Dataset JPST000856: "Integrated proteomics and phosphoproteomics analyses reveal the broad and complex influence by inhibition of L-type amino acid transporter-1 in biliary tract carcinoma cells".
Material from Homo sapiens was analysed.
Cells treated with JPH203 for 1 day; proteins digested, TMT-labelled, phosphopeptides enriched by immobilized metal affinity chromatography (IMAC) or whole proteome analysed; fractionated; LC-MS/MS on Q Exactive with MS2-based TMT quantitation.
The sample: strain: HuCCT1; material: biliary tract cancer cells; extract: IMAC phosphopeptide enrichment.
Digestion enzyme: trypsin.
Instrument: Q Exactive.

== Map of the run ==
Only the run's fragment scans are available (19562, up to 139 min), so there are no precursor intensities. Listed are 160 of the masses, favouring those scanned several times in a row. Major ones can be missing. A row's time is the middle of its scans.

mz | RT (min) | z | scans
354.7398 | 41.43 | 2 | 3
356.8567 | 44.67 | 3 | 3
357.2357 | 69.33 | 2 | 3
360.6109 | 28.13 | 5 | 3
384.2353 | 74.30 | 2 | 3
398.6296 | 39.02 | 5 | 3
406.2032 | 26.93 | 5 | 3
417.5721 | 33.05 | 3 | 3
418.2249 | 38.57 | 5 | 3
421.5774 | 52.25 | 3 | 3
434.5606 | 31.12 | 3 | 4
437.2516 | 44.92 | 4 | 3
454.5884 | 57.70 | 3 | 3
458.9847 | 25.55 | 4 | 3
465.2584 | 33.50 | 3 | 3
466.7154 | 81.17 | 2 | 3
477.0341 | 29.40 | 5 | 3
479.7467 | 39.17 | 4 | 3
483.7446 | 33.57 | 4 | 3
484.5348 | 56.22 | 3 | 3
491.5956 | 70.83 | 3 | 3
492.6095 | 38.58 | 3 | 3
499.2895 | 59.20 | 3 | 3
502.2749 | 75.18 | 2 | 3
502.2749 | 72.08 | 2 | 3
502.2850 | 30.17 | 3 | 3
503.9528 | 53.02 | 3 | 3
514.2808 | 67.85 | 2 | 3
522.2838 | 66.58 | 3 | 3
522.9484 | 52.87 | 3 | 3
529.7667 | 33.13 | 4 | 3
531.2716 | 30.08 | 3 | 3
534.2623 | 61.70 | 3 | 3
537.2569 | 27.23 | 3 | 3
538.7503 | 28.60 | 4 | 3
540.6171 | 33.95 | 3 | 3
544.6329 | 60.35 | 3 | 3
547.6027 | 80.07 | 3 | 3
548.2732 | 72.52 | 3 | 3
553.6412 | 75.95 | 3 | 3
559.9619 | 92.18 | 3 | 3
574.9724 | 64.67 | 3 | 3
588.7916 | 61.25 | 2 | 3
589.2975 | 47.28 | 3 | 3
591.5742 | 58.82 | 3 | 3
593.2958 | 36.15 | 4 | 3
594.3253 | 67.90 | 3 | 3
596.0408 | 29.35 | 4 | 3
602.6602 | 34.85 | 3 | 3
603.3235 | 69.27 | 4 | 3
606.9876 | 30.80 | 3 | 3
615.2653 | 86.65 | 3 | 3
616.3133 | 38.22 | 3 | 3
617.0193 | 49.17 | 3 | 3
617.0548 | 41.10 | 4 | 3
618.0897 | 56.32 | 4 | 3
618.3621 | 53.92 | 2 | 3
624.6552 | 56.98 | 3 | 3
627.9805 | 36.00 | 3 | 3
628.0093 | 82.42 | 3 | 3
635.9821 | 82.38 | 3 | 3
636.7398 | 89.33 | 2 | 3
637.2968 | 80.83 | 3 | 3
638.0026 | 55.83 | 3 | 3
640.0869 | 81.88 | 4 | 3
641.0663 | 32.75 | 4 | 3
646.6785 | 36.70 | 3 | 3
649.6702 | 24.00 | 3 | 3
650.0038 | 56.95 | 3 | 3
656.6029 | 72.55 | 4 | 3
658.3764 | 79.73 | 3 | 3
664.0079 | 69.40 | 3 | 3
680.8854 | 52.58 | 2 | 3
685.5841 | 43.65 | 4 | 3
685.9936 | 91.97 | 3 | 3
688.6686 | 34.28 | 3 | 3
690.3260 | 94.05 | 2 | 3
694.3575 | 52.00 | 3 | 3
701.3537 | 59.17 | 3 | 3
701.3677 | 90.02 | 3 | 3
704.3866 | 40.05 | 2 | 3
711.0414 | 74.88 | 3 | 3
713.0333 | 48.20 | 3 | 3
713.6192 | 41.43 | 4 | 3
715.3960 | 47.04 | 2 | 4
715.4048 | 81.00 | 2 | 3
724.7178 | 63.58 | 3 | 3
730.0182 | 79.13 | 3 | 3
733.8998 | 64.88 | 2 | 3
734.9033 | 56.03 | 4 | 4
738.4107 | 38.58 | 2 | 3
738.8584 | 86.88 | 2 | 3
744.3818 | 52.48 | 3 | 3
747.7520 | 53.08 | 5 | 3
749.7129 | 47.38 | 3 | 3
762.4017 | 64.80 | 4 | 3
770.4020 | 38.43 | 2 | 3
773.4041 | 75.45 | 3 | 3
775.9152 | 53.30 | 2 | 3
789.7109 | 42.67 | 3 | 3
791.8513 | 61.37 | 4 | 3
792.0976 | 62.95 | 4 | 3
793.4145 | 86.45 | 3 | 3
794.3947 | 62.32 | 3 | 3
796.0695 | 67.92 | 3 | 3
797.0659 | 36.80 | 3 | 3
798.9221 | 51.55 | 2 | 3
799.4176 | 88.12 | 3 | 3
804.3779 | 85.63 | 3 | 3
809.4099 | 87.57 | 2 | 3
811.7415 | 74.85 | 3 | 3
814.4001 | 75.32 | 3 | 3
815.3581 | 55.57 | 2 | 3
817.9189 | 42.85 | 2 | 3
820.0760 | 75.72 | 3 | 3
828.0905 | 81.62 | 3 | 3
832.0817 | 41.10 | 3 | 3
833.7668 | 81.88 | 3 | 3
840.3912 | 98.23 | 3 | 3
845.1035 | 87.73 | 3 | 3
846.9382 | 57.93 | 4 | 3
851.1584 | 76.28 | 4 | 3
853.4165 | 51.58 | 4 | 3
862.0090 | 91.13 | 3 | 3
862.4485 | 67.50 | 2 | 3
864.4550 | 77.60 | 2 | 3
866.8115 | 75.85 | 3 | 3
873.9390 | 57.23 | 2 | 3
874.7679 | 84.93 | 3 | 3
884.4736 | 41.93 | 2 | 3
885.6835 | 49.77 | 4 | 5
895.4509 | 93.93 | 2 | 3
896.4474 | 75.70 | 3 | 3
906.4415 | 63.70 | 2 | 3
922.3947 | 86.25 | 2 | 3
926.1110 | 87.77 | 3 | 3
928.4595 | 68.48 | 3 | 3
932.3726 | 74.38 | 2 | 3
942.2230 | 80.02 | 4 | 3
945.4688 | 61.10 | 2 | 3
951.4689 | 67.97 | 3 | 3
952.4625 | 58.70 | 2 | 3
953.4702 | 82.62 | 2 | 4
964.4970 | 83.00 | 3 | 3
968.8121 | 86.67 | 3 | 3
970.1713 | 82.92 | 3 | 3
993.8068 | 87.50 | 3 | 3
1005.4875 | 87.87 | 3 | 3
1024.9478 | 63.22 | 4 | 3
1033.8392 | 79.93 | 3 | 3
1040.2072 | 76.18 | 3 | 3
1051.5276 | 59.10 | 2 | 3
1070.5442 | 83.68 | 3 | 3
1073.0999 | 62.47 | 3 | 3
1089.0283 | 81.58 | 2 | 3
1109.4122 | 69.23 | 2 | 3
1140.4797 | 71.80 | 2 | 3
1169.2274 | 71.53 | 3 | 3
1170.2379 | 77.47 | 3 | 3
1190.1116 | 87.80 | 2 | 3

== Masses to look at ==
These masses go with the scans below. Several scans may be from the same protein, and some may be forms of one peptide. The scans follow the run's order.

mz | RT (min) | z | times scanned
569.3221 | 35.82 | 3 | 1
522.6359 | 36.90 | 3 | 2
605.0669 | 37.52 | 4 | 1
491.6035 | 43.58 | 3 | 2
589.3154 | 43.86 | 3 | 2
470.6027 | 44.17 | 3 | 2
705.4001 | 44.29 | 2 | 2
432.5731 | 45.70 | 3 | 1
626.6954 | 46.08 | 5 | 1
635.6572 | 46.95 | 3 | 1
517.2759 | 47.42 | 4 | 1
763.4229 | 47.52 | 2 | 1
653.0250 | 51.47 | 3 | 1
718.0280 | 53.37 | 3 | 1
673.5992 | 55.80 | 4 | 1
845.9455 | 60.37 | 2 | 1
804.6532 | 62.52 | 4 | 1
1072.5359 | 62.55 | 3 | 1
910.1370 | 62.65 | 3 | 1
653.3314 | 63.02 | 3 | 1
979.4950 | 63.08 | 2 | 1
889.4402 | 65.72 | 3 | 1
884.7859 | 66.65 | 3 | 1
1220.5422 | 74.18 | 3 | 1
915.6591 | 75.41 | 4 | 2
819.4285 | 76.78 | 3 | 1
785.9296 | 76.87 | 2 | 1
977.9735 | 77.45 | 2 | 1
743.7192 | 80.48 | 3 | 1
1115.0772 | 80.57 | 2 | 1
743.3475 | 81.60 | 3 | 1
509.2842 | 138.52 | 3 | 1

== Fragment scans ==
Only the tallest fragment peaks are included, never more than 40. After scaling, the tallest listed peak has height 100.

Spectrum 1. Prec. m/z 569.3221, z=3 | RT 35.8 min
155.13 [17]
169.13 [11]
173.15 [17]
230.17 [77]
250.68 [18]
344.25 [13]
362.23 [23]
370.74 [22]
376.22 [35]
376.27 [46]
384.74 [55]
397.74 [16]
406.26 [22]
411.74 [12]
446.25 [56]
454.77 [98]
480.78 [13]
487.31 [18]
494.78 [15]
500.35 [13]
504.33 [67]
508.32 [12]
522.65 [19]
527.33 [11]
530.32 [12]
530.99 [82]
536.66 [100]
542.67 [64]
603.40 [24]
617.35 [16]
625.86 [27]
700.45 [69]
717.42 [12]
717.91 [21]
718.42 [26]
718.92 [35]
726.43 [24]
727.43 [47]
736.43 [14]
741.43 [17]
Assigned peaks: 376.27 y1 +K[TMT6plex] | 504.33 y2 +Q | 603.40 y3 +V | 700.45 y4 +P | 384.74 b4(2+) | 487.31 y2-NH3 | 376.22 b4-NH3(2+) | 411.74 b5-NH3(2+) | 454.77 b6-H3PO4(2+) | 536.66 p-H3PO4(3+) | 230.17 tag ion
Ranking:
1. [TMT6plex]-RRPEAS[Phospho]PVQK[TMT6plex] (prob. 99%)

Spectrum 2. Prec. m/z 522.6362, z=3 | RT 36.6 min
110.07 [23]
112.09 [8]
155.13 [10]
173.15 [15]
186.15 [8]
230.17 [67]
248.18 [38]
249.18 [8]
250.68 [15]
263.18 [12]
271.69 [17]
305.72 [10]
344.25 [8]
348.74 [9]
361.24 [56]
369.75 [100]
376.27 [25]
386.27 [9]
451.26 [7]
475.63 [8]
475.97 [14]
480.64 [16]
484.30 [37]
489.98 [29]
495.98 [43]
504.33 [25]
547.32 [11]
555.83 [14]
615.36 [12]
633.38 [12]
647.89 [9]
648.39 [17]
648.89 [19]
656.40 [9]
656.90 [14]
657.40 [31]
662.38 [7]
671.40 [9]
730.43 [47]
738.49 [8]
Assigned peaks: 376.27 y1 +K[TMT6plex] | 504.33 y2 +Q | 633.38 y3 +E | 730.43 y4 +P | 386.27 b1 +[TMT6plex]-R | 271.69 b2(2+) +R | 615.36 y3-H2O | 263.18 b2-NH3(2+) | 738.49 b4-H3PO4 | 369.75 b4-H3PO4(2+) | 489.98 p-H3PO4(3+) | 112.09 imm R-NH3 | 230.17 tag ion
Ranking:
1. [TMT6plex]-RRLT[Phospho]PEQK[TMT6plex] (prob. 99%)

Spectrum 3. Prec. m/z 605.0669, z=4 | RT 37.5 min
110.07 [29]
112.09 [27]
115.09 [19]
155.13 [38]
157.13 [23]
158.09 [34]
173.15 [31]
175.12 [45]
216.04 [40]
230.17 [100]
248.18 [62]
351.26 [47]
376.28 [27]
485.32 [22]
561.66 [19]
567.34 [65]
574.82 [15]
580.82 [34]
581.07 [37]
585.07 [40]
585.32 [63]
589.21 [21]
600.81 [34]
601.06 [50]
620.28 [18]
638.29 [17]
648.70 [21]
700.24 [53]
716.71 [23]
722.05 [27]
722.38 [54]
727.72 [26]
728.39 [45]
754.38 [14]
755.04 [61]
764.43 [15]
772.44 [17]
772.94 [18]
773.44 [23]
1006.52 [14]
Assigned peaks: 175.12 y1 +R | 589.21 y4 +NY[Phospho]G | 485.32 b4(2+) | 567.34 b8(3+) | 158.09 y1-NH3 | 700.24 y5-H2O | 600.81 p-NH3(4+) | 112.09 imm R-NH3 | 216.04 imm Y(ph) | 230.17 tag ion | 601.06 p-NH3(4+) M+1
Ranking:
1. [TMT6plex]-K[TMT6plex]RPEEEK[TMT6plex]DENY[Phospho]GR (prob. 90%)

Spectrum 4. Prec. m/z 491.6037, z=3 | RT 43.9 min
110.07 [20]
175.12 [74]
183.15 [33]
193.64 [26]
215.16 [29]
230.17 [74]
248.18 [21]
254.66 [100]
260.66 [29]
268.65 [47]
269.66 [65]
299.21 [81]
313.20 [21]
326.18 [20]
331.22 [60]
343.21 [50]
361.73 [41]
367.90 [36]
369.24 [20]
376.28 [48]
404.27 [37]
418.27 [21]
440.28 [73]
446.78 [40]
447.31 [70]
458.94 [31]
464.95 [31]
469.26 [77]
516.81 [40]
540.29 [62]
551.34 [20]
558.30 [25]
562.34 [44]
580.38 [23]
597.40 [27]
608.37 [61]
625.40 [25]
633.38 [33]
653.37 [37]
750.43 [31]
Assigned peaks: 175.12 y1 +R | 343.21 y3 +PA | 193.64 b1(2+) +[TMT6plex]-R | 625.40 b4 +APA | 313.20 b4(2+) | 361.73 b5(2+) +P | 418.27 b6(2+) +L | 446.78 b7(2+) +G | 326.18 y3-NH3 | 540.29 y6-H3PO4 | 653.37 y7-H3PO4 | 750.43 y8-H3PO4 | 440.28 b2-NH3 | 608.37 b4-NH3 | 516.81 b9-H3PO4(2+) | 597.40 a4 | 458.94 p-H3PO4(3+) | 230.17 tag ion
Ranking:
1. [TMT6plex]-RAPAPLGAS[Phospho]PAR (prob. 99%)

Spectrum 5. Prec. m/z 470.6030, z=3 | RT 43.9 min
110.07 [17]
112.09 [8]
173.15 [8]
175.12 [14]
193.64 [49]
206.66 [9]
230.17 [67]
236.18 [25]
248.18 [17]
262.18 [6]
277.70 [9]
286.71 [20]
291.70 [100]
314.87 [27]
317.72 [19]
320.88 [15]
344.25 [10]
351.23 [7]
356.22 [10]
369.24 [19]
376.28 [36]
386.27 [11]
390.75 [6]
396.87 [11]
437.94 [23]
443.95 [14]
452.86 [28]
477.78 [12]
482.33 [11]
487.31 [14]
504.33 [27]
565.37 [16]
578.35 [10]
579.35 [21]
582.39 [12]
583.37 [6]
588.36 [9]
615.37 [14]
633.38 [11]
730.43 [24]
Compared with scan 2, this peptide measures about 156.10 Da lighter. Shared peaks include scan 2's b1, y1, y2, y3 and y4. Shifted by that mass, divided by the ion's charge: scan 2's b2(2+) to 193.64 (b1(2+) here).
Assigned peaks: 376.28 y1 +K[TMT6plex] | 504.33 y2 +Q | 633.38 y3 +E | 730.43 y4 +P | 386.27 b1 +[TMT6plex]-R | 193.64 b1(2+) | 487.31 y2-NH3 | 615.37 y3-H2O | 482.33 b2-NH3 | 582.39 b3-H3PO4 | 291.70 b3-H3PO4(2+) | 437.94 p-H3PO4(3+) | 112.09 imm R-NH3 | 230.17 tag ion
Ranking:
1. [TMT6plex]-RLT[Phospho]PEQK[TMT6plex] (prob. 99%)

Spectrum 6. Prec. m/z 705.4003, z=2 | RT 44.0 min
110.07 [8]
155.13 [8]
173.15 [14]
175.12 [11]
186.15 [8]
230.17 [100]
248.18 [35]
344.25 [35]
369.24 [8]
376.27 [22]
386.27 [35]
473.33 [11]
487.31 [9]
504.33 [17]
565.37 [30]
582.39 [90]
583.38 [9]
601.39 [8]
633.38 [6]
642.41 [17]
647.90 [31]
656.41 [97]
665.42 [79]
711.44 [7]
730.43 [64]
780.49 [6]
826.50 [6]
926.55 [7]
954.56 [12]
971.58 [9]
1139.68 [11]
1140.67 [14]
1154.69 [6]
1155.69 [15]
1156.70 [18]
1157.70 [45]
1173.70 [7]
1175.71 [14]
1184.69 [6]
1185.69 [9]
Same neutral mass as scan 5, at another charge and at about the same time. The peaks in common include that scan's b1, y1, y2, y3 and y4.
Assigned peaks: 376.27 y1 +K[TMT6plex] | 504.33 y2 +Q | 633.38 y3 +E | 730.43 y4 +P | 386.27 b1 +[TMT6plex]-R | 487.31 y2-NH3 | 926.55 y6-H3PO4 | 582.39 b3-H3PO4 | 656.41 p-H3PO4(2+) | 230.17 tag ion
Ranking:
1. [TMT6plex]-RLT[Phospho]PEQK[TMT6plex] (prob. 99%)

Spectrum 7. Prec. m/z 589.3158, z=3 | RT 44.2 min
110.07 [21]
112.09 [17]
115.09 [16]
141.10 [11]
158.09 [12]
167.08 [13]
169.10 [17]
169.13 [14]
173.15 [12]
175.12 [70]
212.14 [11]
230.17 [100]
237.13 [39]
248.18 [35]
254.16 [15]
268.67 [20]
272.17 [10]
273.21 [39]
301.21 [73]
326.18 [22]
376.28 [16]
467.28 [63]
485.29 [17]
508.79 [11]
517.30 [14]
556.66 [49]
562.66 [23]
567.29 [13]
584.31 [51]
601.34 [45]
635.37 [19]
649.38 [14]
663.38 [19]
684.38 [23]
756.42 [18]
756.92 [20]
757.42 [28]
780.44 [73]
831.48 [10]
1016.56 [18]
Assigned peaks: 175.12 y1 +R | 584.31 y6 | 780.44 y8 +PV | 517.30 y10(2+) +PR | 601.34 y12(2+) +PA | 301.21 b1 +[TMT6plex]-A | 158.09 y1-NH3 | 326.18 y3-NH3 | 567.29 y6-NH3 | 1016.56 y10-NH3 | 508.79 y10-NH3(2+) | 684.38 y14-H3PO4(2+) | 467.28 b3-H3PO4 | 635.37 b5-H3PO4 | 663.38 b12-H3PO4(2+) | 273.21 a1 | 556.66 p-H3PO4(3+) | 141.10 internal PA-CO | 169.10 internal PA | 254.16 internal PR | 112.09 imm R-NH3 | 230.17 tag ion
Ranking:
1. [TMT6plex]-APS[Phospho]PAPRPVPGSPAR (prob. 99%)

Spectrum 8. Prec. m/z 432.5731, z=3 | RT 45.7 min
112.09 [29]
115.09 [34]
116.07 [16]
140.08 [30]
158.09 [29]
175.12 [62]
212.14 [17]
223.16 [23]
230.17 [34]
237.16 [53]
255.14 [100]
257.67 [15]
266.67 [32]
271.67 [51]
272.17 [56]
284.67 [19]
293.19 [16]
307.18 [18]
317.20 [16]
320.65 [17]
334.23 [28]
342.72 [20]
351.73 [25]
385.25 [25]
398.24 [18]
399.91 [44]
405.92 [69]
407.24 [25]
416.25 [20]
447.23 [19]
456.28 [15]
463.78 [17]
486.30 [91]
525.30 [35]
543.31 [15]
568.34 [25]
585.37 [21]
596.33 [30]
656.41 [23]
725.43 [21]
Assigned peaks: 175.12 y1 +R | 272.17 y2 +P | 385.25 y3 +L | 486.30 y4 +T | 585.37 y5 +V | 293.19 y5(2+) | 656.41 y6 +A | 317.20 b1 +[TMT6plex]-S | 237.16 b2(2+) +R | 320.65 b3(2+) +S[Phospho] | 158.09 y1-NH3 | 255.14 y2-NH3 | 568.34 y5-NH3 | 284.67 y5-NH3(2+) | 725.43 y7-H3PO4 | 456.28 b2-NH3 | 271.67 b3-H3PO4(2+) | 307.18 b4-H3PO4(2+) | 407.24 b6-H3PO4(2+) | 447.23 b6-H2O(2+) | 463.78 b7-H3PO4(2+) | 399.91 p-H3PO4(3+) | 112.09 imm R-NH3 | 230.17 tag ion
Ranking:
1. [TMT6plex]-SRS[Phospho]AVTLPR (prob. 99%)

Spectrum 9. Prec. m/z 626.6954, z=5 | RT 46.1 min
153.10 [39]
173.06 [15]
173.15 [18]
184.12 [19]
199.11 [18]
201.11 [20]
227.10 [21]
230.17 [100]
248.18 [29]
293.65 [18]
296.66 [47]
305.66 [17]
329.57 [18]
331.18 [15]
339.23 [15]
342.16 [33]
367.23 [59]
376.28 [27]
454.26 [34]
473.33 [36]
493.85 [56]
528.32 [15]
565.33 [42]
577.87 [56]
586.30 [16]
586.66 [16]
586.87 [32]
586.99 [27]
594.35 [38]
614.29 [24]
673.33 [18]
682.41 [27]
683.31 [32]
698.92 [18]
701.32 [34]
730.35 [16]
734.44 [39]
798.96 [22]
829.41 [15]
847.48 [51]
Assigned peaks: 376.28 y1 +K[TMT6plex] | 493.85 y4(2+) +PRK[TMT6plex] | 329.57 y4(3+) | 367.23 b1 +[TMT6plex]-H | 184.12 b1(2+) | 454.26 b2 +S | 614.29 b3 +C[Carbamidomethyl] | 701.32 b4 +S | 683.31 b4-H2O | 342.16 b4-H2O(2+) | 339.23 a1 | 586.30 a3 | 673.33 a4 | 230.17 tag ion
Ranking:
1. [TMT6plex]-HSC[Carbamidomethyl]SPMGDGDPEAM[Oxidation]EES[Phospho]PRK[TMT6plex]K[TMT6plex] isolated at M+1 (prob. 25%)
2. [TMT6plex]-HSC[Carbamidomethyl]SPM[Oxidation]GDGDPEAMEES[Phospho]PRK[TMT6plex]K[TMT6plex] isolated at M+1 (prob. 25%)
3. [TMT6plex]-HSC[Carbamidomethyl]S[Phospho]PMGDGDPEAM[Oxidation]EESPRK[TMT6plex]K[TMT6plex] isolated at M+1 (prob. 15%)
Positional isomers that this scan does not fully resolve.

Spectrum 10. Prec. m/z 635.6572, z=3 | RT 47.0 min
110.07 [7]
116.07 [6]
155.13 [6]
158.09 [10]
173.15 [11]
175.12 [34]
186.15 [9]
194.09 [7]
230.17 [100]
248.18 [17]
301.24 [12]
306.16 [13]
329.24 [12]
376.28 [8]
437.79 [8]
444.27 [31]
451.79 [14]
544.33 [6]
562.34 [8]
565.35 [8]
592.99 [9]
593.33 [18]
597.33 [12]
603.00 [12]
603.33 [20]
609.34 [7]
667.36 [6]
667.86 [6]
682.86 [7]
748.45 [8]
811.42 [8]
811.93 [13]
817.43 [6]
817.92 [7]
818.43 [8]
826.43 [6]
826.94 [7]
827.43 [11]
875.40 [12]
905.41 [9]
Assigned peaks: 175.12 y1 +R | 306.16 y2 +M | 329.24 b1 +[TMT6plex]-V | 444.27 b2 +D | 451.79 b4(2+) +TK[TMT6plex] | 158.09 y1-NH3 | 905.41 y9-H3PO4 | 301.24 a1 | 603.00 p-H3PO4(3+) | 230.17 tag ion | 603.33 p-H3PO4(3+) M+1
Ranking:
1. [TMT6plex]-VDTK[TMT6plex]PSATSSS[Phospho]MR (prob. 20%)
2. [TMT6plex]-VDTK[TMT6plex]PSATS[Phospho]SSMR (prob. 20%)
3. [TMT6plex]-VDTK[TMT6plex]PSAT[Phospho]SSSMR (prob. 15%)
4. [TMT6plex]-VDTK[TMT6plex]PS[Phospho]ATSSSMR (prob. 15%)
Positional isomers that this scan does not fully resolve.

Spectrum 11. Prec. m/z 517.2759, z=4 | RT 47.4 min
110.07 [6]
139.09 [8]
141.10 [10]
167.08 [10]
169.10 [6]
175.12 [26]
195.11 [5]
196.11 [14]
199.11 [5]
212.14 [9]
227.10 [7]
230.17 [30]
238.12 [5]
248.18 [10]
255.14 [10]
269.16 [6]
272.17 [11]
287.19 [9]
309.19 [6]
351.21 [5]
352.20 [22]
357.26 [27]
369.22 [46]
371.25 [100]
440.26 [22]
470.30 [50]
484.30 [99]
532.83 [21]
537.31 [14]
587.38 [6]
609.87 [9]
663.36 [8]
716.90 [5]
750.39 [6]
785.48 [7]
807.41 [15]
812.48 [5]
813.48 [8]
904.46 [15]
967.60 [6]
Assigned peaks: 175.12 y1 +R | 272.17 y2 +P | 369.22 y3 +P | 440.26 y4 +A | 537.31 y5 +P | 269.16 y5(2+) | 287.19 b1 +[TMT6plex]-G | 371.25 b3(2+) +PK[TMT6plex] | 967.60 b5 +PE | 484.30 b5(2+) | 532.83 b6(2+) +P | 609.87 b8(2+) +PG | 255.14 y2-NH3 | 351.21 y3-H2O | 352.20 y3-NH3 | 663.36 y7-H3PO4 | 750.39 y8-H3PO4 | 807.41 y9-H3PO4 | 904.46 y10-H3PO4 | 141.10 internal PA-CO | 169.10 internal PA | 195.11 internal PP | 199.11 internal PE-CO | 227.10 internal PE | 230.17 tag ion
Ranking:
1. [TMT6plex]-GPK[TMT6plex]PEPPGSGS[Phospho]PAPPR (prob. 95%)

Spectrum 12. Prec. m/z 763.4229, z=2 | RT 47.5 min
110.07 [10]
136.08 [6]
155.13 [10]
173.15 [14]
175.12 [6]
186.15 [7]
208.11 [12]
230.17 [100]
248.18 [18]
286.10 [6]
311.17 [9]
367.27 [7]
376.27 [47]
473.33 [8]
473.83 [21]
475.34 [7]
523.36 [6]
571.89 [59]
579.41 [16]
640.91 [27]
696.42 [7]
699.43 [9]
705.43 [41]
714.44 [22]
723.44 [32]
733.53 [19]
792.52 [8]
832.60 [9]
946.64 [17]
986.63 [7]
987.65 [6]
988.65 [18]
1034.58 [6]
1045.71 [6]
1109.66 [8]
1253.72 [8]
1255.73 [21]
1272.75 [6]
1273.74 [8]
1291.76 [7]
Assigned peaks: 376.27 y1 +K[TMT6plex] | 733.53 y2 +K[TMT6plex] | 832.60 y3 +V | 946.64 y4 +N | 473.83 y4(2+) | 1045.71 y5 +V | 523.36 y5(2+) | 571.89 y6(2+) +P | 1291.76 y7-H2O | 286.10 b3-H3PO4 | 714.44 p-H3PO4(2+) | 311.17 internal PVN | 230.17 tag ion
Ranking:
1. [Acetyl]-SSS[Phospho]PVNVK[TMT6plex]K[TMT6plex] (prob. 80%)
2. [Acetyl]-SS[Phospho]SPVNVK[TMT6plex]K[TMT6plex] (prob. 10%)
3. [Acetyl]-S[Phospho]SSPVNVK[TMT6plex]K[TMT6plex] (prob. 5%)
Positional isomers that this scan does not fully resolve.

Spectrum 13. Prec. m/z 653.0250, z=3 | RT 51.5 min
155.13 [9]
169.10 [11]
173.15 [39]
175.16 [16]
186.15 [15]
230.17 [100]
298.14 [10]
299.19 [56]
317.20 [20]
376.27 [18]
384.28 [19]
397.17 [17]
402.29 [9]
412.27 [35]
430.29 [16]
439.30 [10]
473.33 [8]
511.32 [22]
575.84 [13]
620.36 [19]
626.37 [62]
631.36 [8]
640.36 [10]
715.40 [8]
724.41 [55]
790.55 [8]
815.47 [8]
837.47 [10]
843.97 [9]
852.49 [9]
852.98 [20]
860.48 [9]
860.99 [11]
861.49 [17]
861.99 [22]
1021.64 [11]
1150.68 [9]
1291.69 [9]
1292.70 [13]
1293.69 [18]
Assigned peaks: 376.27 y1 +K[TMT6plex] | 790.55 y3 +GK[TMT6plex] | 439.30 y4(2+) +S | 1021.64 y6 +GS | 511.32 y6(2+) | 1150.68 y7 +E | 575.84 y7(2+) | 640.36 y8(2+) +E | 724.41 y10(2+) +PA | 397.17 b1 +[TMT6plex]-S[Phospho] | 631.36 y8-H2O(2+) | 715.40 y10-H2O(2+) | 412.27 b2-H3PO4 | 620.36 p-H3PO4(3+) | 298.14 internal PAE | 230.17 tag ion
Ranking:
1. [TMT6plex]-S[Phospho]LPAEEGSSGK[TMT6plex]K[TMT6plex] (prob. 99%)

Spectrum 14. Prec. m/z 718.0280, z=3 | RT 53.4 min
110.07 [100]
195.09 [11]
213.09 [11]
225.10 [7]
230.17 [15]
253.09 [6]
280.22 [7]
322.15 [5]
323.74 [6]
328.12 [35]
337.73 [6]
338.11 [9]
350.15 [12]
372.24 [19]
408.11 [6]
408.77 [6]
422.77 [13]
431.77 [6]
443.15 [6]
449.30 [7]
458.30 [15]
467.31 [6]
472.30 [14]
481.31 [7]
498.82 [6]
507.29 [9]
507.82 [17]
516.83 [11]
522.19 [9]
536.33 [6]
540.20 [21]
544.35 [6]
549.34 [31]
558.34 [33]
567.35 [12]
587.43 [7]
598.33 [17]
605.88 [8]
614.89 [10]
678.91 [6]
Assigned peaks: no assignments
Ranking: no confident match

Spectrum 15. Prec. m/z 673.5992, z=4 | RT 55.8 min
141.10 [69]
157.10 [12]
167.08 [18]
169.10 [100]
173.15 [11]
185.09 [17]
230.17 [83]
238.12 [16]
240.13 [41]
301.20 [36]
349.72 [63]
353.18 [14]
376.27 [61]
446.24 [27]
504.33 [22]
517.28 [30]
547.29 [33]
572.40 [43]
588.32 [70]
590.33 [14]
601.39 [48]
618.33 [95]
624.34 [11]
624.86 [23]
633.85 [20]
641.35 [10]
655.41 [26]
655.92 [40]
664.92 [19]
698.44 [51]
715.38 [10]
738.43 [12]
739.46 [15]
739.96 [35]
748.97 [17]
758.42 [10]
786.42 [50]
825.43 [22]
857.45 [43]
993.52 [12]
Assigned peaks: 376.27 y1 +K[TMT6plex] | 504.33 y2 +Q | 601.39 y3 +P | 301.20 y3(2+) | 698.44 y4 +P | 349.72 y4(2+) | 624.86 y10(2+) | 446.24 b2 +[TMT6plex]-ES | 517.28 b3 +A | 588.32 b4 +A | 825.43 b7-H3PO4 | 993.52 b9-H3PO4 | 240.13 internal AAP | 353.18 internal PAPS | 230.17 tag ion
Ranking:
1. [TMT6plex]-ESAAPAS[Phospho]PAPSPAPSPTPAPPQK[TMT6plex] (prob. 80%)
2. [TMT6plex]-ESAAPASPAPS[Phospho]PAPSPTPAPPQK[TMT6plex] (prob. 10%)
Positional isomers that this scan does not fully resolve.

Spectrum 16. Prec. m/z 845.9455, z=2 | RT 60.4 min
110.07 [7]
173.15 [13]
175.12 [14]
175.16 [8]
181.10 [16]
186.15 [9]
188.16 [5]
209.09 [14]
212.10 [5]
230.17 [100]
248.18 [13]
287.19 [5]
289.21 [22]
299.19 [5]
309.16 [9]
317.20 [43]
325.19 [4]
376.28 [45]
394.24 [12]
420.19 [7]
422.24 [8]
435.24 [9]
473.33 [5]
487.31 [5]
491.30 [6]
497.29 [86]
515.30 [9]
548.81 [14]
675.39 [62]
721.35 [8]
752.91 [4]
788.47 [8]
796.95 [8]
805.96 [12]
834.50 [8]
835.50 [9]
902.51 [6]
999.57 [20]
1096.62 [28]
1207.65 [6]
Assigned peaks: 376.28 y1 +K[TMT6plex] | 491.30 y2 +D | 675.39 y4 +PS | 788.47 y5 +L | 902.51 y6 +N | 999.57 y7 +P | 1096.62 y8 +P | 548.81 y8(2+) | 317.20 b1 +[TMT6plex]-S | 497.29 b3-H3PO4 | 289.21 a1 | 796.95 p-H3PO4(2+) | 212.10 internal PN | 309.16 internal PPN | 325.19 internal PNL | 422.24 internal PPNL | 230.17 tag ion
Ranking:
1. [TMT6plex]-SPT[Phospho]PPNLPSDK[TMT6plex] (prob. 98%)

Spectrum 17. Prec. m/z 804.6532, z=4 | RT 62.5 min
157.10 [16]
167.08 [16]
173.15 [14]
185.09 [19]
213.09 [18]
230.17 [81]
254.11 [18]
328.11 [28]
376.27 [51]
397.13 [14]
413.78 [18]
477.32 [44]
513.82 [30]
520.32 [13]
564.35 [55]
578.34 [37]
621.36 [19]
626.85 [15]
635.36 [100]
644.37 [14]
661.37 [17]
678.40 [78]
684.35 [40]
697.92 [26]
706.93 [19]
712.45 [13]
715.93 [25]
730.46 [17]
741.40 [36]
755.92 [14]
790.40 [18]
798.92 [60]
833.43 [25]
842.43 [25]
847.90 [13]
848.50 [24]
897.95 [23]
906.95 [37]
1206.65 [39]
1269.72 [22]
Assigned peaks: 376.27 y1 +K[TMT6plex] | 477.32 y2 +T | 564.35 y3 +S | 678.40 y4 +N | 848.50 y6 +GI | 1206.65 y10 | 684.35 b8(2+) | 847.90 b11(2+) +PDD | 661.37 y4-NH3 | 413.78 b4-H3PO4(2+) | 513.82 b6-H3PO4(2+) | 578.34 b7-H3PO4(2+) | 1269.72 b8-H3PO4 | 635.36 b8-H3PO4(2+) | 741.40 b10-H3PO4(2+) | 798.92 b11-H3PO4(2+) | 842.43 b12-H3PO4(2+) | 906.95 b13-H3PO4(2+) | 157.10 internal PS-CO | 167.08 internal PS-H2O | 185.09 internal PS | 213.09 internal PD | 328.11 internal PDD | 230.17 tag ion
Ranking:
1. [TMT6plex]-GK[TMT6plex]LS[Phospho]AEENPDDSEVPSSSGINSTK[TMT6plex] (prob. 99%)

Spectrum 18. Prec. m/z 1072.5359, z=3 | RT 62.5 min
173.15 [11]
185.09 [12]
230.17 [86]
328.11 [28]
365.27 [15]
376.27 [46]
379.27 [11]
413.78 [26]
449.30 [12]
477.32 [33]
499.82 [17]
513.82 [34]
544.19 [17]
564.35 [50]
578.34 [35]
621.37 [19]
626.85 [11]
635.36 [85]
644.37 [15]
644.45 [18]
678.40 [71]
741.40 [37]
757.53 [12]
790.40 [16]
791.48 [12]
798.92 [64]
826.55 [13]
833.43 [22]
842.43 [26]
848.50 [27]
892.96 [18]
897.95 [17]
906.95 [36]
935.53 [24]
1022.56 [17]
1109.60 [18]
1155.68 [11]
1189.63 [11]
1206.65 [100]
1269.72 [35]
Same neutral mass as scan 17, in a different charge state and at about the same time. Shared peaks include scan 17's y1, y2, y3, y4, y6 and y10.
Assigned peaks: 376.27 y1 +K[TMT6plex] | 477.32 y2 +T | 564.35 y3 +S | 678.40 y4 +N | 791.48 y5 +I | 848.50 y6 +G | 935.53 y7 +S | 1022.56 y8 +S | 1109.60 y9 +S | 1206.65 y10 +P | 644.45 b2 +[TMT6plex]-GK[TMT6plex] | 757.53 b3 +L | 379.27 b3(2+) | 1189.63 y10-NH3 | 826.55 b4-H3PO4 | 413.78 b4-H3PO4(2+) | 449.30 b5-H3PO4(2+) | 513.82 b6-H3PO4(2+) | 1155.68 b7-H3PO4 | 578.34 b7-H3PO4(2+) | 1269.72 b8-H3PO4 | 635.36 b8-H3PO4(2+) | 741.40 b10-H3PO4(2+) | 798.92 b11-H3PO4(2+) | 842.43 b12-H3PO4(2+) | 906.95 b13-H3PO4(2+) | 185.09 internal PS | 328.11 internal PDD | 544.19 internal PDDSE | 230.17 tag ion
Ranking:
1. [TMT6plex]-GK[TMT6plex]LS[Phospho]AEENPDDSEVPSSSGINSTK[TMT6plex] (prob. 99%)

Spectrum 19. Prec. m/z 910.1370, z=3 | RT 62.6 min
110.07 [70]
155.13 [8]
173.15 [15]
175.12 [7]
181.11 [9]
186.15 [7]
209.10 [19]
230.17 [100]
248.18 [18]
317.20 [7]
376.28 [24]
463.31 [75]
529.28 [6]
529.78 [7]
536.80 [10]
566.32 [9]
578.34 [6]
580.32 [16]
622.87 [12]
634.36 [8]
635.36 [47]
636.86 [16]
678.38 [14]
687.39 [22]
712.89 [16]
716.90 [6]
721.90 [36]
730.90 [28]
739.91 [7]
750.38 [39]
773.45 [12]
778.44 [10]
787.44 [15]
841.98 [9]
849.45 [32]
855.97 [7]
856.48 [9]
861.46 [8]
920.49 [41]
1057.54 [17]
Assigned peaks: 376.28 y1 +K[TMT6plex] | 463.31 y2 +S | 578.34 y3 +D | 635.36 y4 +G | 750.38 y5 +D | 849.45 y6 +V | 920.49 y7 +A | 1057.54 y8 +H | 529.28 y8(2+) | 317.20 b1 +[TMT6plex]-S | 536.80 b6-H3PO4(2+) | 580.32 b7-H3PO4(2+) | 636.86 b8-H3PO4(2+) | 687.39 b9-H3PO4(2+) | 730.90 b10-H3PO4(2+) | 787.44 b11-H3PO4(2+) | 855.97 b12-H3PO4(2+) | 181.11 internal HA-CO | 209.10 internal HA | 110.07 imm H | 230.17 tag ion | 529.78 y8(2+) M+1 | 856.48 b12-H3PO4(2+) M+1
Ranking:
1. [TMT6plex]-SAK[TMT6plex]S[Phospho]EESLTSLHAVDGDSK[TMT6plex] (prob. 65%)
2. [TMT6plex]-S[Phospho]AK[TMT6plex]SEESLTSLHAVDGDSK[TMT6plex] (prob. 20%)
3. [TMT6plex]-SAK[TMT6plex]SEES[Phospho]LTSLHAVDGDSK[TMT6plex] (prob. 10%)
Positional isomers that this scan does not fully resolve.

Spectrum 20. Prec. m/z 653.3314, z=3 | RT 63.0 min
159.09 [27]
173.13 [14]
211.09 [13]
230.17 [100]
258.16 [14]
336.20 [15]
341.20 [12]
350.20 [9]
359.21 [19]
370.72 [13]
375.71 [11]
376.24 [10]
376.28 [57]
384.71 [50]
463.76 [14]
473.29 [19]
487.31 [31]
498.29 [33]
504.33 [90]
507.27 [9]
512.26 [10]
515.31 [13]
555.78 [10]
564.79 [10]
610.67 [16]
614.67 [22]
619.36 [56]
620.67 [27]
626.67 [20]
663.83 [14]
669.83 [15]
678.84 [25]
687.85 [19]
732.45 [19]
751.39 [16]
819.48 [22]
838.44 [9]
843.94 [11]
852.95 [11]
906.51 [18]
Assigned peaks: 376.28 y1 +K[TMT6plex] | 504.33 y2 +Q | 619.36 y3 +D | 732.45 y4 +L | 819.48 y5 +S | 906.51 y6 +S | 359.21 b1 +[TMT6plex]-E | 515.31 b2 +R | 258.16 b2(2+) | 487.31 y2-NH3 | 751.39 y11-H3PO4(2+) | 498.29 b2-NH3 | 341.20 b4-H3PO4(2+) | 384.71 b5-H3PO4(2+) | 564.79 b8-H3PO4(2+) | 678.84 b10-H3PO4(2+) | 620.67 p-H3PO4(3+) | 159.09 imm W | 230.17 tag ion
Ranking:
1. [TMT6plex]-ERPS[Phospho]SWSSLDQK[TMT6plex] (prob. 60%)
2. [TMT6plex]-ERPSS[Phospho]WSSLDQK[TMT6plex] (prob. 40%)
Positional isomers that this scan does not fully resolve.

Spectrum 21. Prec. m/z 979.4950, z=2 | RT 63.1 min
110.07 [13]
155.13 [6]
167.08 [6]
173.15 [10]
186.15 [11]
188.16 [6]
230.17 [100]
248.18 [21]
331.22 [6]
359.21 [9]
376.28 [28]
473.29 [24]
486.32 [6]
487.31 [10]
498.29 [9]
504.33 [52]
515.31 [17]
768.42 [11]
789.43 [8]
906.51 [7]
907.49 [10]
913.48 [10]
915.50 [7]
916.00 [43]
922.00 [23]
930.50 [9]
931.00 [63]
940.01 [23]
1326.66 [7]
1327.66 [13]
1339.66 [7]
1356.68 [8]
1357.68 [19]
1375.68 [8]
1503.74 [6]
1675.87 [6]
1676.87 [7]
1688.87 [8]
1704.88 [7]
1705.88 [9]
Assigned peaks: 376.28 y1 +K[TMT6plex] | 504.33 y2 +Q | 906.51 y6 | 359.21 b1 +[TMT6plex]-E | 515.31 b2 +R | 486.32 y2-H2O | 487.31 y2-NH3 | 498.29 b2-NH3 | 768.42 b5-H3PO4 | 1356.68 b10-H3PO4 | 331.22 a1 | 930.50 p-H3PO4(2+) | 230.17 tag ion
Ranking:
1. [TMT6plex]-ERPS[Phospho]SWSSLDQK[TMT6plex] (prob. 50%)
2. [TMT6plex]-ERPSS[Phospho]WSSLDQK[TMT6plex] (prob. 50%)
Positional isomers that this scan does not fully resolve.

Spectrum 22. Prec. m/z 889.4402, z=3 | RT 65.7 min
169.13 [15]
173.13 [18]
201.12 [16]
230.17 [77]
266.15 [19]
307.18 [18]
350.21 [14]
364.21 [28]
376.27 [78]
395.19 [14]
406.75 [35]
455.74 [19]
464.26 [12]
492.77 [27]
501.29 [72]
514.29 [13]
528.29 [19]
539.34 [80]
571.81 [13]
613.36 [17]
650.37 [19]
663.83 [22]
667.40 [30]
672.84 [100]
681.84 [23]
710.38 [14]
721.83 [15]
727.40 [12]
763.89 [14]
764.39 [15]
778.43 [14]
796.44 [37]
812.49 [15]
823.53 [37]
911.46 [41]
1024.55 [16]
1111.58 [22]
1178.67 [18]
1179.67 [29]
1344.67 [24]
Assigned peaks: 376.27 y1 +K[TMT6plex] | 539.34 y2 +Y | 667.40 y3 +Q | 796.44 y4 +E | 911.46 y5 +D | 1024.55 y6 +L | 1111.58 y7 +S | 721.83 b12(2+) | 650.37 y3-NH3 | 778.43 y4-H2O | 613.36 b4-H3PO4 | 307.18 b4-H3PO4(2+) | 727.40 b5-H3PO4 | 364.21 b5-H3PO4(2+) | 464.26 b7-H3PO4(2+) | 492.77 b8-H3PO4(2+) | 528.29 b9-H3PO4(2+) | 571.81 b10-H3PO4(2+) | 1344.67 b12-H3PO4 | 672.84 b12-H3PO4(2+) | 173.13 internal IS-CO | 201.12 internal IS | 230.17 tag ion
Ranking:
1. [TMT6plex]-RTGS[Phospho]NISGASSDISLDEQYK[TMT6plex] (prob. 75%)
2. [TMT6plex]-RT[Phospho]GSNISGASSDISLDEQYK[TMT6plex] (prob. 25%)
Positional isomers that this scan does not fully resolve.

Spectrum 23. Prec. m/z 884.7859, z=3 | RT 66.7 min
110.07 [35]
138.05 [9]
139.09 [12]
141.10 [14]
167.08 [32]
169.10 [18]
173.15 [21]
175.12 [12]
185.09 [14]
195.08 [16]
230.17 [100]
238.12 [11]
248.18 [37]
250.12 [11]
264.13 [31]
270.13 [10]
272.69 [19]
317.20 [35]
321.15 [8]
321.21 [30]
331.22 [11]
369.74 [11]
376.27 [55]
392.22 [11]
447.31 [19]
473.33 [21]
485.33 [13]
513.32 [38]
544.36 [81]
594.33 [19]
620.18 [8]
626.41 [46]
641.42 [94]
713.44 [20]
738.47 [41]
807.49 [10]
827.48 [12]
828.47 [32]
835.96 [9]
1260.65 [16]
Assigned peaks: 376.27 y1 +K[TMT6plex] | 447.31 y2 +A | 544.36 y3 +P | 272.69 y3(2+) | 641.42 y4 +P | 321.21 y4(2+) | 738.47 y5 +P | 369.74 y5(2+) | 317.20 b1 +[TMT6plex]-S | 513.32 b3 +PV | 626.41 b4 +L | 713.44 b5 +S | 827.48 b6 +N | 807.49 y6-H3PO4 | 485.33 a3 | 141.10 internal PA-CO | 169.10 internal PA | 230.17 tag ion
Ranking:
1. [TMT6plex]-SPVLSNTTTEPASTMS[Phospho]PPPAK[TMT6plex] isolated at M+1 (prob. 55%)
2. [TMT6plex]-SPVLSNT[Phospho]TTEPASTMSPPPAK[TMT6plex] isolated at M+1 (prob. 20%)
3. [TMT6plex]-SPVLSNTT[Phospho]TEPASTMSPPPAK[TMT6plex] isolated at M+1 (prob. 10%)
4. [TMT6plex]-SPVLSNTTT[Phospho]EPASTMSPPPAK[TMT6plex] isolated at M+1 (prob. 5%)
Positional isomers that this scan does not fully resolve.

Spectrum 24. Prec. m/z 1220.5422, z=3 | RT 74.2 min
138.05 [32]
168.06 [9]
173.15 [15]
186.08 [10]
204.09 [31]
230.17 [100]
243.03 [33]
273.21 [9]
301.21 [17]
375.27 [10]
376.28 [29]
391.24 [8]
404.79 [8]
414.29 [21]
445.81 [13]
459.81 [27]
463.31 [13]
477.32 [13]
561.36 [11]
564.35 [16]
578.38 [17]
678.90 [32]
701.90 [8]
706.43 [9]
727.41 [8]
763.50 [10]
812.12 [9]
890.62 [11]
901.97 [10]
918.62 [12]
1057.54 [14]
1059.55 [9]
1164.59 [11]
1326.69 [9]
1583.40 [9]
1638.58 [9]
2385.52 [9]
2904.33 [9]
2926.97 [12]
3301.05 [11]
Assigned peaks: 376.28 y1 +K[TMT6plex] | 477.32 y2 +T | 578.38 y3 +T | 706.43 y4 +Q | 1164.59 y8 | 301.21 b1 +[TMT6plex]-A | 414.29 b2 +L | 561.36 b3 +F | 918.62 b4 +K[TMT6plex] | 459.81 b4(2+) | 678.90 b8(2+) | 273.21 a1 | 890.62 a4 | 230.17 tag ion
Ranking:
1. [TMT6plex]-ALFK[TMT6plex]PPEDSQDDES[Phospho]DS[Phospho]DAEEEQTTK[TMT6plex] isolated at M+1 (prob. 35%)
2. [TMT6plex]-ALFK[TMT6plex]PPEDS[Phospho]QDDES[Phospho]DSDAEEEQTTK[TMT6plex] isolated at M+1 (prob. 25%)
3. [TMT6plex]-ALFK[TMT6plex]PPEDS[Phospho]QDDESDS[Phospho]DAEEEQTTK[TMT6plex] isolated at M+1 (prob. 25%)
Positional isomers that this scan does not fully resolve.

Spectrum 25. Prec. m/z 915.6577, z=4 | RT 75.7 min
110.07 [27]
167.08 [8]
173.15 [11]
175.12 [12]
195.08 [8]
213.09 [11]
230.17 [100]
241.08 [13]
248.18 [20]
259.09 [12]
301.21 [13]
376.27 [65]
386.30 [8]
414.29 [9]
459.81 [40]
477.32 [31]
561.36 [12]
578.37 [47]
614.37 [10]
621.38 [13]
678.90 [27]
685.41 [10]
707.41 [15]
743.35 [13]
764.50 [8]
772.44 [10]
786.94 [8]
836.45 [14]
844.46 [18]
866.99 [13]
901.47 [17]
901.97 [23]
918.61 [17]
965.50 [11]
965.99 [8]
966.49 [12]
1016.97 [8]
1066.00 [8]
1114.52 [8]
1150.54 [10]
Assigned peaks: 376.27 y1 +K[TMT6plex] | 477.32 y2 +T | 578.37 y3 +T | 301.21 b1 +[TMT6plex]-A | 414.29 b2 +L | 561.36 b3 +F | 918.61 b4 +K[TMT6plex] | 459.81 b4(2+) | 621.38 b7(2+) +PPE | 678.90 b8(2+) +D | 901.47 b12(2+) | 965.99 b13(2+) +E | 386.30 a2 | 241.08 internal EE-H2O | 259.09 internal EE | 230.17 tag ion | 901.97 b12(2+) M+1 | 966.49 b13(2+) M+1
Ranking:
1. [TMT6plex]-ALFK[TMT6plex]PPEDSQDDES[Phospho]DS[Phospho]DAEEEQTTK[TMT6plex] isolated at M+1 (prob. 75%)

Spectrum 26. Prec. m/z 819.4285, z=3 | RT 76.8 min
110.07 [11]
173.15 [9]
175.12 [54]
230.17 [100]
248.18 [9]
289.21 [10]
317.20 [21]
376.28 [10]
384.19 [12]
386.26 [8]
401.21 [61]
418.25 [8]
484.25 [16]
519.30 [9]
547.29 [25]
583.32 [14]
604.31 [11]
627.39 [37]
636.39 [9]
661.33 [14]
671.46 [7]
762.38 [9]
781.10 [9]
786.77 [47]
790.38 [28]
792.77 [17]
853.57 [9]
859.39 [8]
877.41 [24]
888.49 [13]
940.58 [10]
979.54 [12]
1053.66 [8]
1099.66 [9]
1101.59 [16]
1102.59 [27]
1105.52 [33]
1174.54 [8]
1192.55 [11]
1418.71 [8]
Assigned peaks: 175.12 y1 +R | 401.21 y3 +PE | 317.20 b1 +[TMT6plex]-S | 418.25 b2 +T | 547.29 b3 +E | 604.31 b4 +G | 661.33 b5 +G | 384.19 y3-NH3 | 484.25 y4-H3PO4 | 583.32 y5-H3PO4 | 940.58 y6-H3PO4 | 1053.66 y7-H3PO4 | 627.39 y9-H3PO4(2+) | 859.39 b7-NH3 | 1174.54 b10-NH3 | 289.21 a1 | 519.30 a3 | 671.46 internal SLIK[TMT6plex] | 230.17 tag ion
Ranking:
1. [TMT6plex]-STEGGQSLDSLIK[TMT6plex]VT[Phospho]PER isolated at M+1 (prob. 95%)

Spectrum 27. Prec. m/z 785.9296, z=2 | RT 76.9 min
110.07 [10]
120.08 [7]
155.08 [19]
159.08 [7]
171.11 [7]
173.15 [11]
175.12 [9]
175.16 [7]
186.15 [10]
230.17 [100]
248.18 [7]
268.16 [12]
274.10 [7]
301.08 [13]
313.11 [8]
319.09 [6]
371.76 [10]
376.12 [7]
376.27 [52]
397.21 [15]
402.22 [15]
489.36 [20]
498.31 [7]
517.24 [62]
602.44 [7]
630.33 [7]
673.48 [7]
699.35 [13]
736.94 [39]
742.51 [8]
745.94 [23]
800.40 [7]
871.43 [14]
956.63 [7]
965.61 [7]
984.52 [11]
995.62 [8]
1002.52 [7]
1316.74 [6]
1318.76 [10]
Assigned peaks: 376.27 y1 +K[TMT6plex] | 489.36 y2 +L | 602.44 y3 +I | 673.48 y4 +A | 402.22 b2 +[TMT6plex]-GD | 517.24 b3 +D | 630.33 b4 +L | 956.63 y7-H3PO4 | 699.35 b5-H3PO4 | 800.40 b6-H3PO4 | 871.43 b7-H3PO4 | 984.52 b8-H3PO4 | 736.94 p-H3PO4(2+) | 230.17 tag ion
Ranking:
1. [TMT6plex]-GDDLS[Phospho]TAILK[TMT6plex] (prob. 75%)
2. [TMT6plex]-GDDLST[Phospho]AILK[TMT6plex] (prob. 25%)
Positional isomers that this scan does not fully resolve.

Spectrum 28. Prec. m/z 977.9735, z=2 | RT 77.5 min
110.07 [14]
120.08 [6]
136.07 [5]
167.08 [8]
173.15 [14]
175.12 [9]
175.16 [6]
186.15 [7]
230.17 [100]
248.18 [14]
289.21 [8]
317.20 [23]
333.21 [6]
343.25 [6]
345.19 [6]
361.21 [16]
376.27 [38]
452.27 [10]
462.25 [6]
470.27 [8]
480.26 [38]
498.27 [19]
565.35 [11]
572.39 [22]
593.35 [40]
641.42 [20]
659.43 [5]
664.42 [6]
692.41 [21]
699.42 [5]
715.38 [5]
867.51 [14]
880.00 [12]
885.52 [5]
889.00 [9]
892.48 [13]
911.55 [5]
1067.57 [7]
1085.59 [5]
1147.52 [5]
Assigned peaks: 376.27 y1 +K[TMT6plex] | 572.39 y3 +PV | 317.20 b1 +[TMT6plex]-S | 480.26 b2 +Y | 593.35 b3 +I | 692.41 b4 +V | 641.42 y4-H3PO4 | 867.51 y6-H3PO4 | 462.25 b2-H2O | 892.48 b6-H3PO4 | 289.21 a1 | 452.27 a2 | 565.35 a3 | 664.42 a4 | 136.07 imm Y | 230.17 tag ion
Ranking:
1. [TMT6plex]-SYIVMS[Phospho]PES[Phospho]PVK[TMT6plex] (prob. 99%)

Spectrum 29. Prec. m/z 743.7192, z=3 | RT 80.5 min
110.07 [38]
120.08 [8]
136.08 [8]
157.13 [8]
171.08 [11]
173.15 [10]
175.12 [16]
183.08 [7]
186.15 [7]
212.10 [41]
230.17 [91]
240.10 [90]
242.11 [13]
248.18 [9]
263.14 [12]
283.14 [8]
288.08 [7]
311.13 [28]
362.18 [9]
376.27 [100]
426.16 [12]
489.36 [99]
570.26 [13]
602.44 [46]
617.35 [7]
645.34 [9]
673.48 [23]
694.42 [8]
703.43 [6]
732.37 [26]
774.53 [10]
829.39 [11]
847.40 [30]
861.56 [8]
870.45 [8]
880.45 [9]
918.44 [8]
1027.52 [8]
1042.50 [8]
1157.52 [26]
Assigned peaks: 376.27 y1 +K[TMT6plex] | 489.36 y2 +L | 602.44 y3 +I | 673.48 y4 +A | 774.53 y5 +T | 861.56 y6 +S | 183.08 b2-H3PO4 | 240.10 b3-H3PO4 | 311.13 b4-H3PO4 | 426.16 b5-H3PO4 | 870.45 b7-H3PO4 | 1042.50 b9-H3PO4 | 1157.52 b10-H3PO4 | 918.44 b16-H2O(2+) | 288.08 internal GDD | 617.35 internal DSK[TMT6plex]G | 645.34 internal K[TMT6plex]GDD | 230.17 tag ion
Ranking:
1. [Acetyl]-AS[Phospho]GADSK[TMT6plex]GDDLSTAILK[TMT6plex] (prob. 98%)

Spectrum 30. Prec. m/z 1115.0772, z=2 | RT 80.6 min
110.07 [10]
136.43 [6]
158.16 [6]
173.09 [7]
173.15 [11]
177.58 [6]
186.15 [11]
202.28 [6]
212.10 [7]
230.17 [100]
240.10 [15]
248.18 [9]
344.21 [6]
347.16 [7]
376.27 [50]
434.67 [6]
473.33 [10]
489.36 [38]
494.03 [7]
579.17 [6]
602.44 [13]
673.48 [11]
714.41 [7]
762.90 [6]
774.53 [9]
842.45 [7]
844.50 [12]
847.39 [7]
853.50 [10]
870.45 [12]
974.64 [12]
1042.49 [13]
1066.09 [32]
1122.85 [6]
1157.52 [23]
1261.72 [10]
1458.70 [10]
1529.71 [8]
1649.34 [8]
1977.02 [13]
Same neutral mass as scan 29, in a different charge state and at about the same time. A modification may sit on another residue here, which would move the fragments between the two sites. Recurring here: that scan's y1, y2, y3, y4 and y5.
Assigned peaks: 376.27 y1 +K[TMT6plex] | 489.36 y2 +L | 602.44 y3 +I | 673.48 y4 +A | 774.53 y5 +T | 974.64 y7 +LS | 1261.72 y10 +GDD | 844.50 y12-H3PO4(2+) | 240.10 b3-H2O | 870.45 b7-H3PO4 | 1042.49 b9-H3PO4 | 1157.52 b10-H3PO4 | 173.09 a2 | 1066.09 p-H3PO4(2+) | 230.17 tag ion
Ranking:
1. [Acetyl]-ASGADS[Phospho]K[TMT6plex]GDDLSTAILK[TMT6plex] (prob. 55%)
2. [Acetyl]-AS[Phospho]GADSK[TMT6plex]GDDLSTAILK[TMT6plex] (prob. 45%)
Positional isomers that this scan does not fully resolve.

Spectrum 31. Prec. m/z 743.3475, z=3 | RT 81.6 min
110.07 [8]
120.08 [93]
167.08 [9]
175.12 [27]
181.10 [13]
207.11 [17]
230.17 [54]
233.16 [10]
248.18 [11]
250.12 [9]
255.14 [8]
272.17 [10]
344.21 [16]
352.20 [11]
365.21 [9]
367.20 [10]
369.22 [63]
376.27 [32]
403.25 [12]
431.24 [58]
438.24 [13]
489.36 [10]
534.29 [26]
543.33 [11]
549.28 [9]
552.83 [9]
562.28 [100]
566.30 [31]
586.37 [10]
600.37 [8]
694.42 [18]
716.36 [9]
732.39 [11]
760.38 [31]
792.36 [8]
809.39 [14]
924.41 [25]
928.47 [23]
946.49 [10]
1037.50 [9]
Assigned peaks: 175.12 y1 +R | 272.17 y2 +P | 369.22 y3 +P | 344.21 b1 +[TMT6plex]-N | 431.24 b2 +S | 562.28 b3 +M | 760.38 b5 +PT | 946.49 b7 +VS | 255.14 y2-NH3 | 352.20 y3-NH3 | 438.24 y4-H3PO4 | 566.30 y5-H3PO4 | 809.39 y7-H3PO4 | 924.41 y8-H3PO4 | 1037.50 y9-H3PO4 | 928.47 b7-H2O | 403.25 a2 | 534.29 a3 | 732.39 a5 | 120.08 imm F | 230.17 tag ion
Ranking:
1. [TMT6plex]-NSMPTVSFLDQDQS[Phospho]PPR (prob. 99%)

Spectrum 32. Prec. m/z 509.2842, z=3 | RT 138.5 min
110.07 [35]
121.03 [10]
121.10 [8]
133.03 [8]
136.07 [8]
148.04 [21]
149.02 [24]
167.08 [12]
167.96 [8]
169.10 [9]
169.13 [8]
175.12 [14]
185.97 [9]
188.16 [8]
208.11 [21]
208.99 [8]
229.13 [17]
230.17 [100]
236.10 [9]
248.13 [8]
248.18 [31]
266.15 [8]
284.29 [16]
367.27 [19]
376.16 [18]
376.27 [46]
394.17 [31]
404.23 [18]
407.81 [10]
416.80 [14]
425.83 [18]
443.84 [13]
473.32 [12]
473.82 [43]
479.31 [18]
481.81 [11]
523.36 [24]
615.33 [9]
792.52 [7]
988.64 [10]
Assigned peaks: 376.27 y1 +K[TMT6plex] | 367.27 y2(2+) +K[TMT6plex] | 416.80 y3(2+) +V | 473.82 y4(2+) +N | 523.36 y5(2+) +V | 230.17 tag ion
Ranking:
1. [Acetyl]-SSS[Phospho]PVNVK[TMT6plex]K[TMT6plex] (prob. 70%)
2. [Acetyl]-SS[Phospho]SPVNVK[TMT6plex]K[TMT6plex] (prob. 15%)
3. [Acetyl]-S[Phospho]SSPVNVK[TMT6plex]K[TMT6plex] (prob. 10%)
Positional isomers that this scan does not fully resolve.

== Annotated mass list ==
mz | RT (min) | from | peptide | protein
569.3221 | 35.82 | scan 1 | [TMT6plex]-RRPEAS[Phospho]PVQK[TMT6plex] | MAP7D1
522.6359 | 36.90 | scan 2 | [TMT6plex]-RRLT[Phospho]PEQK[TMT6plex] | SHROOM3
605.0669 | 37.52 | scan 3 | [TMT6plex]-K[TMT6plex]RPEEEK[TMT6plex]DENY[Phospho]GR | SCEL
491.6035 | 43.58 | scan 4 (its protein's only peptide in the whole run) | [TMT6plex]-RAPAPLGAS[Phospho]PAR | ZXDC (rests on one peptide)
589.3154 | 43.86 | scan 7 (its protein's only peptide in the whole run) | [TMT6plex]-APS[Phospho]PAPRPVPGSPAR | CROCC (rests on one peptide)
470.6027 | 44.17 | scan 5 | [TMT6plex]-RLT[Phospho]PEQK[TMT6plex] | SHROOM3
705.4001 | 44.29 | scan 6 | [TMT6plex]-RLT[Phospho]PEQK[TMT6plex] | SHROOM3
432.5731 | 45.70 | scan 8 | [TMT6plex]-SRS[Phospho]AVTLPR | MAP7D1
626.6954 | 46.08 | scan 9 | [TMT6plex]-HSC[Carbamidomethyl]SPMGDGDPEAM[Oxidation]EES[Phospho]PRK[TMT6plex]K[TMT6plex] isolated at M+1 (only a guess) | USP36, if the peptide is right
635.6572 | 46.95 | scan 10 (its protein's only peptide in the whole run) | [TMT6plex]-VDTK[TMT6plex]PSATSSS[Phospho]MR (only a guess) | SLC45A4, if the peptide is right (rests on one peptide)
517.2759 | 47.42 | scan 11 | [TMT6plex]-GPK[TMT6plex]PEPPGSGS[Phospho]PAPPR | GPATCH8
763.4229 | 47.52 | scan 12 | [Acetyl]-SSS[Phospho]PVNVK[TMT6plex]K[TMT6plex] (site uncertain) | HNRNPU
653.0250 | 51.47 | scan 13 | [TMT6plex]-S[Phospho]LPAEEGSSGK[TMT6plex]K[TMT6plex] | GPATCH8
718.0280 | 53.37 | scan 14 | no label | -
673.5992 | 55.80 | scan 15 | [TMT6plex]-ESAAPAS[Phospho]PAPSPAPSPTPAPPQK[TMT6plex] (site uncertain) | MAP7D1
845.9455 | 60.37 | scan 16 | [TMT6plex]-SPT[Phospho]PPNLPSDK[TMT6plex] | ARHGAP32
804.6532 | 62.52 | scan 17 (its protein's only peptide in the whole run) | [TMT6plex]-GK[TMT6plex]LS[Phospho]AEENPDDSEVPSSSGINSTK[TMT6plex] | GTF3C3 (rests on one peptide)
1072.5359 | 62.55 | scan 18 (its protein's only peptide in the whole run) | [TMT6plex]-GK[TMT6plex]LS[Phospho]AEENPDDSEVPSSSGINSTK[TMT6plex] | GTF3C3 (rests on one peptide)
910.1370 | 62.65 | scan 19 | [TMT6plex]-SAK[TMT6plex]S[Phospho]EESLTSLHAVDGDSK[TMT6plex] (site uncertain) | ARHGAP32
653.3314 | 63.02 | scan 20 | [TMT6plex]-ERPS[Phospho]SWSSLDQK[TMT6plex] (site uncertain) | SHROOM3
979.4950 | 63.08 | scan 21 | [TMT6plex]-ERPS[Phospho]SWSSLDQK[TMT6plex] (site uncertain) | SHROOM3
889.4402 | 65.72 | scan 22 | [TMT6plex]-RTGS[Phospho]NISGASSDISLDEQYK[TMT6plex] (site uncertain) | OSBP
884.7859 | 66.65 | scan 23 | [TMT6plex]-SPVLSNTTTEPASTMS[Phospho]PPPAK[TMT6plex] isolated at M+1 (site uncertain) | USP36
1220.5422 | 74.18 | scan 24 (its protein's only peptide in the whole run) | [TMT6plex]-ALFK[TMT6plex]PPEDSQDDES[Phospho]DS[Phospho]DAEEEQTTK[TMT6plex] isolated at M+1 (site uncertain) | THOC5 (rests on one peptide)
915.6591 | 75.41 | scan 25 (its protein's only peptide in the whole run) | [TMT6plex]-ALFK[TMT6plex]PPEDSQDDES[Phospho]DS[Phospho]DAEEEQTTK[TMT6plex] isolated at M+1 (uncertain) | THOC5, if the peptide is right (rests on one peptide)
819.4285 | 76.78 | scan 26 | [TMT6plex]-STEGGQSLDSLIK[TMT6plex]VT[Phospho]PER isolated at M+1 | SCEL
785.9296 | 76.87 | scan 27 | [TMT6plex]-GDDLS[Phospho]TAILK[TMT6plex] (site uncertain) | VCP
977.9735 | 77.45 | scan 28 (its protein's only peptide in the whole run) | [TMT6plex]-SYIVMS[Phospho]PES[Phospho]PVK[TMT6plex] | ZBTB44 (rests on one peptide)
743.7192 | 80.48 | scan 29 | [Acetyl]-AS[Phospho]GADSK[TMT6plex]GDDLSTAILK[TMT6plex] | VCP
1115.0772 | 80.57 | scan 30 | [Acetyl]-ASGADS[Phospho]K[TMT6plex]GDDLSTAILK[TMT6plex] (site uncertain) | VCP
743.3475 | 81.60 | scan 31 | [TMT6plex]-NSMPTVSFLDQDQS[Phospho]PPR | ARHGAP32
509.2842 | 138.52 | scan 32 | [Acetyl]-SSS[Phospho]PVNVK[TMT6plex]K[TMT6plex] (site uncertain) | HNRNPU

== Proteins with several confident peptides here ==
- Scans 1, 8 and 15: 3 peptides of MAP7 domain-containing protein 1 (MAP7D1, Q3KQU3). These scans cover residues 311-319, 405-414 and 538-560 of its 841 residues.
- Scans 2, 5, 6, 20 and 21: 3 peptides of Protein Shroom3 (SHROOM3, Q8TF72). These scans cover residues 399-410 and 1009-1016 of its 1996 residues.
- Scans 3 and 26: 2 peptides of Sciellin (SCEL, O95171). These scans cover residues 48-60 and 423-440 of its 688 residues.
- Scans 11 and 13: 2 peptides of G patch domain-containing protein 8 (GPATCH8, Q9UKJ3). These scans cover residues 730-745 and 758-769 of its 1502 residues.
- Scans 16, 19 and 31: 3 peptides of Rho GTPase-activating protein 32 (ARHGAP32, A7KAX9). These scans cover residues 703-721, 1190-1206 and 1234-1244 of its 2087 residues.
- Scans 27, 29 and 30: 2 peptides of Transitional endoplasmic reticulum ATPase (VCP, P55072). These scans cover residues 2-18 of its 806 residues.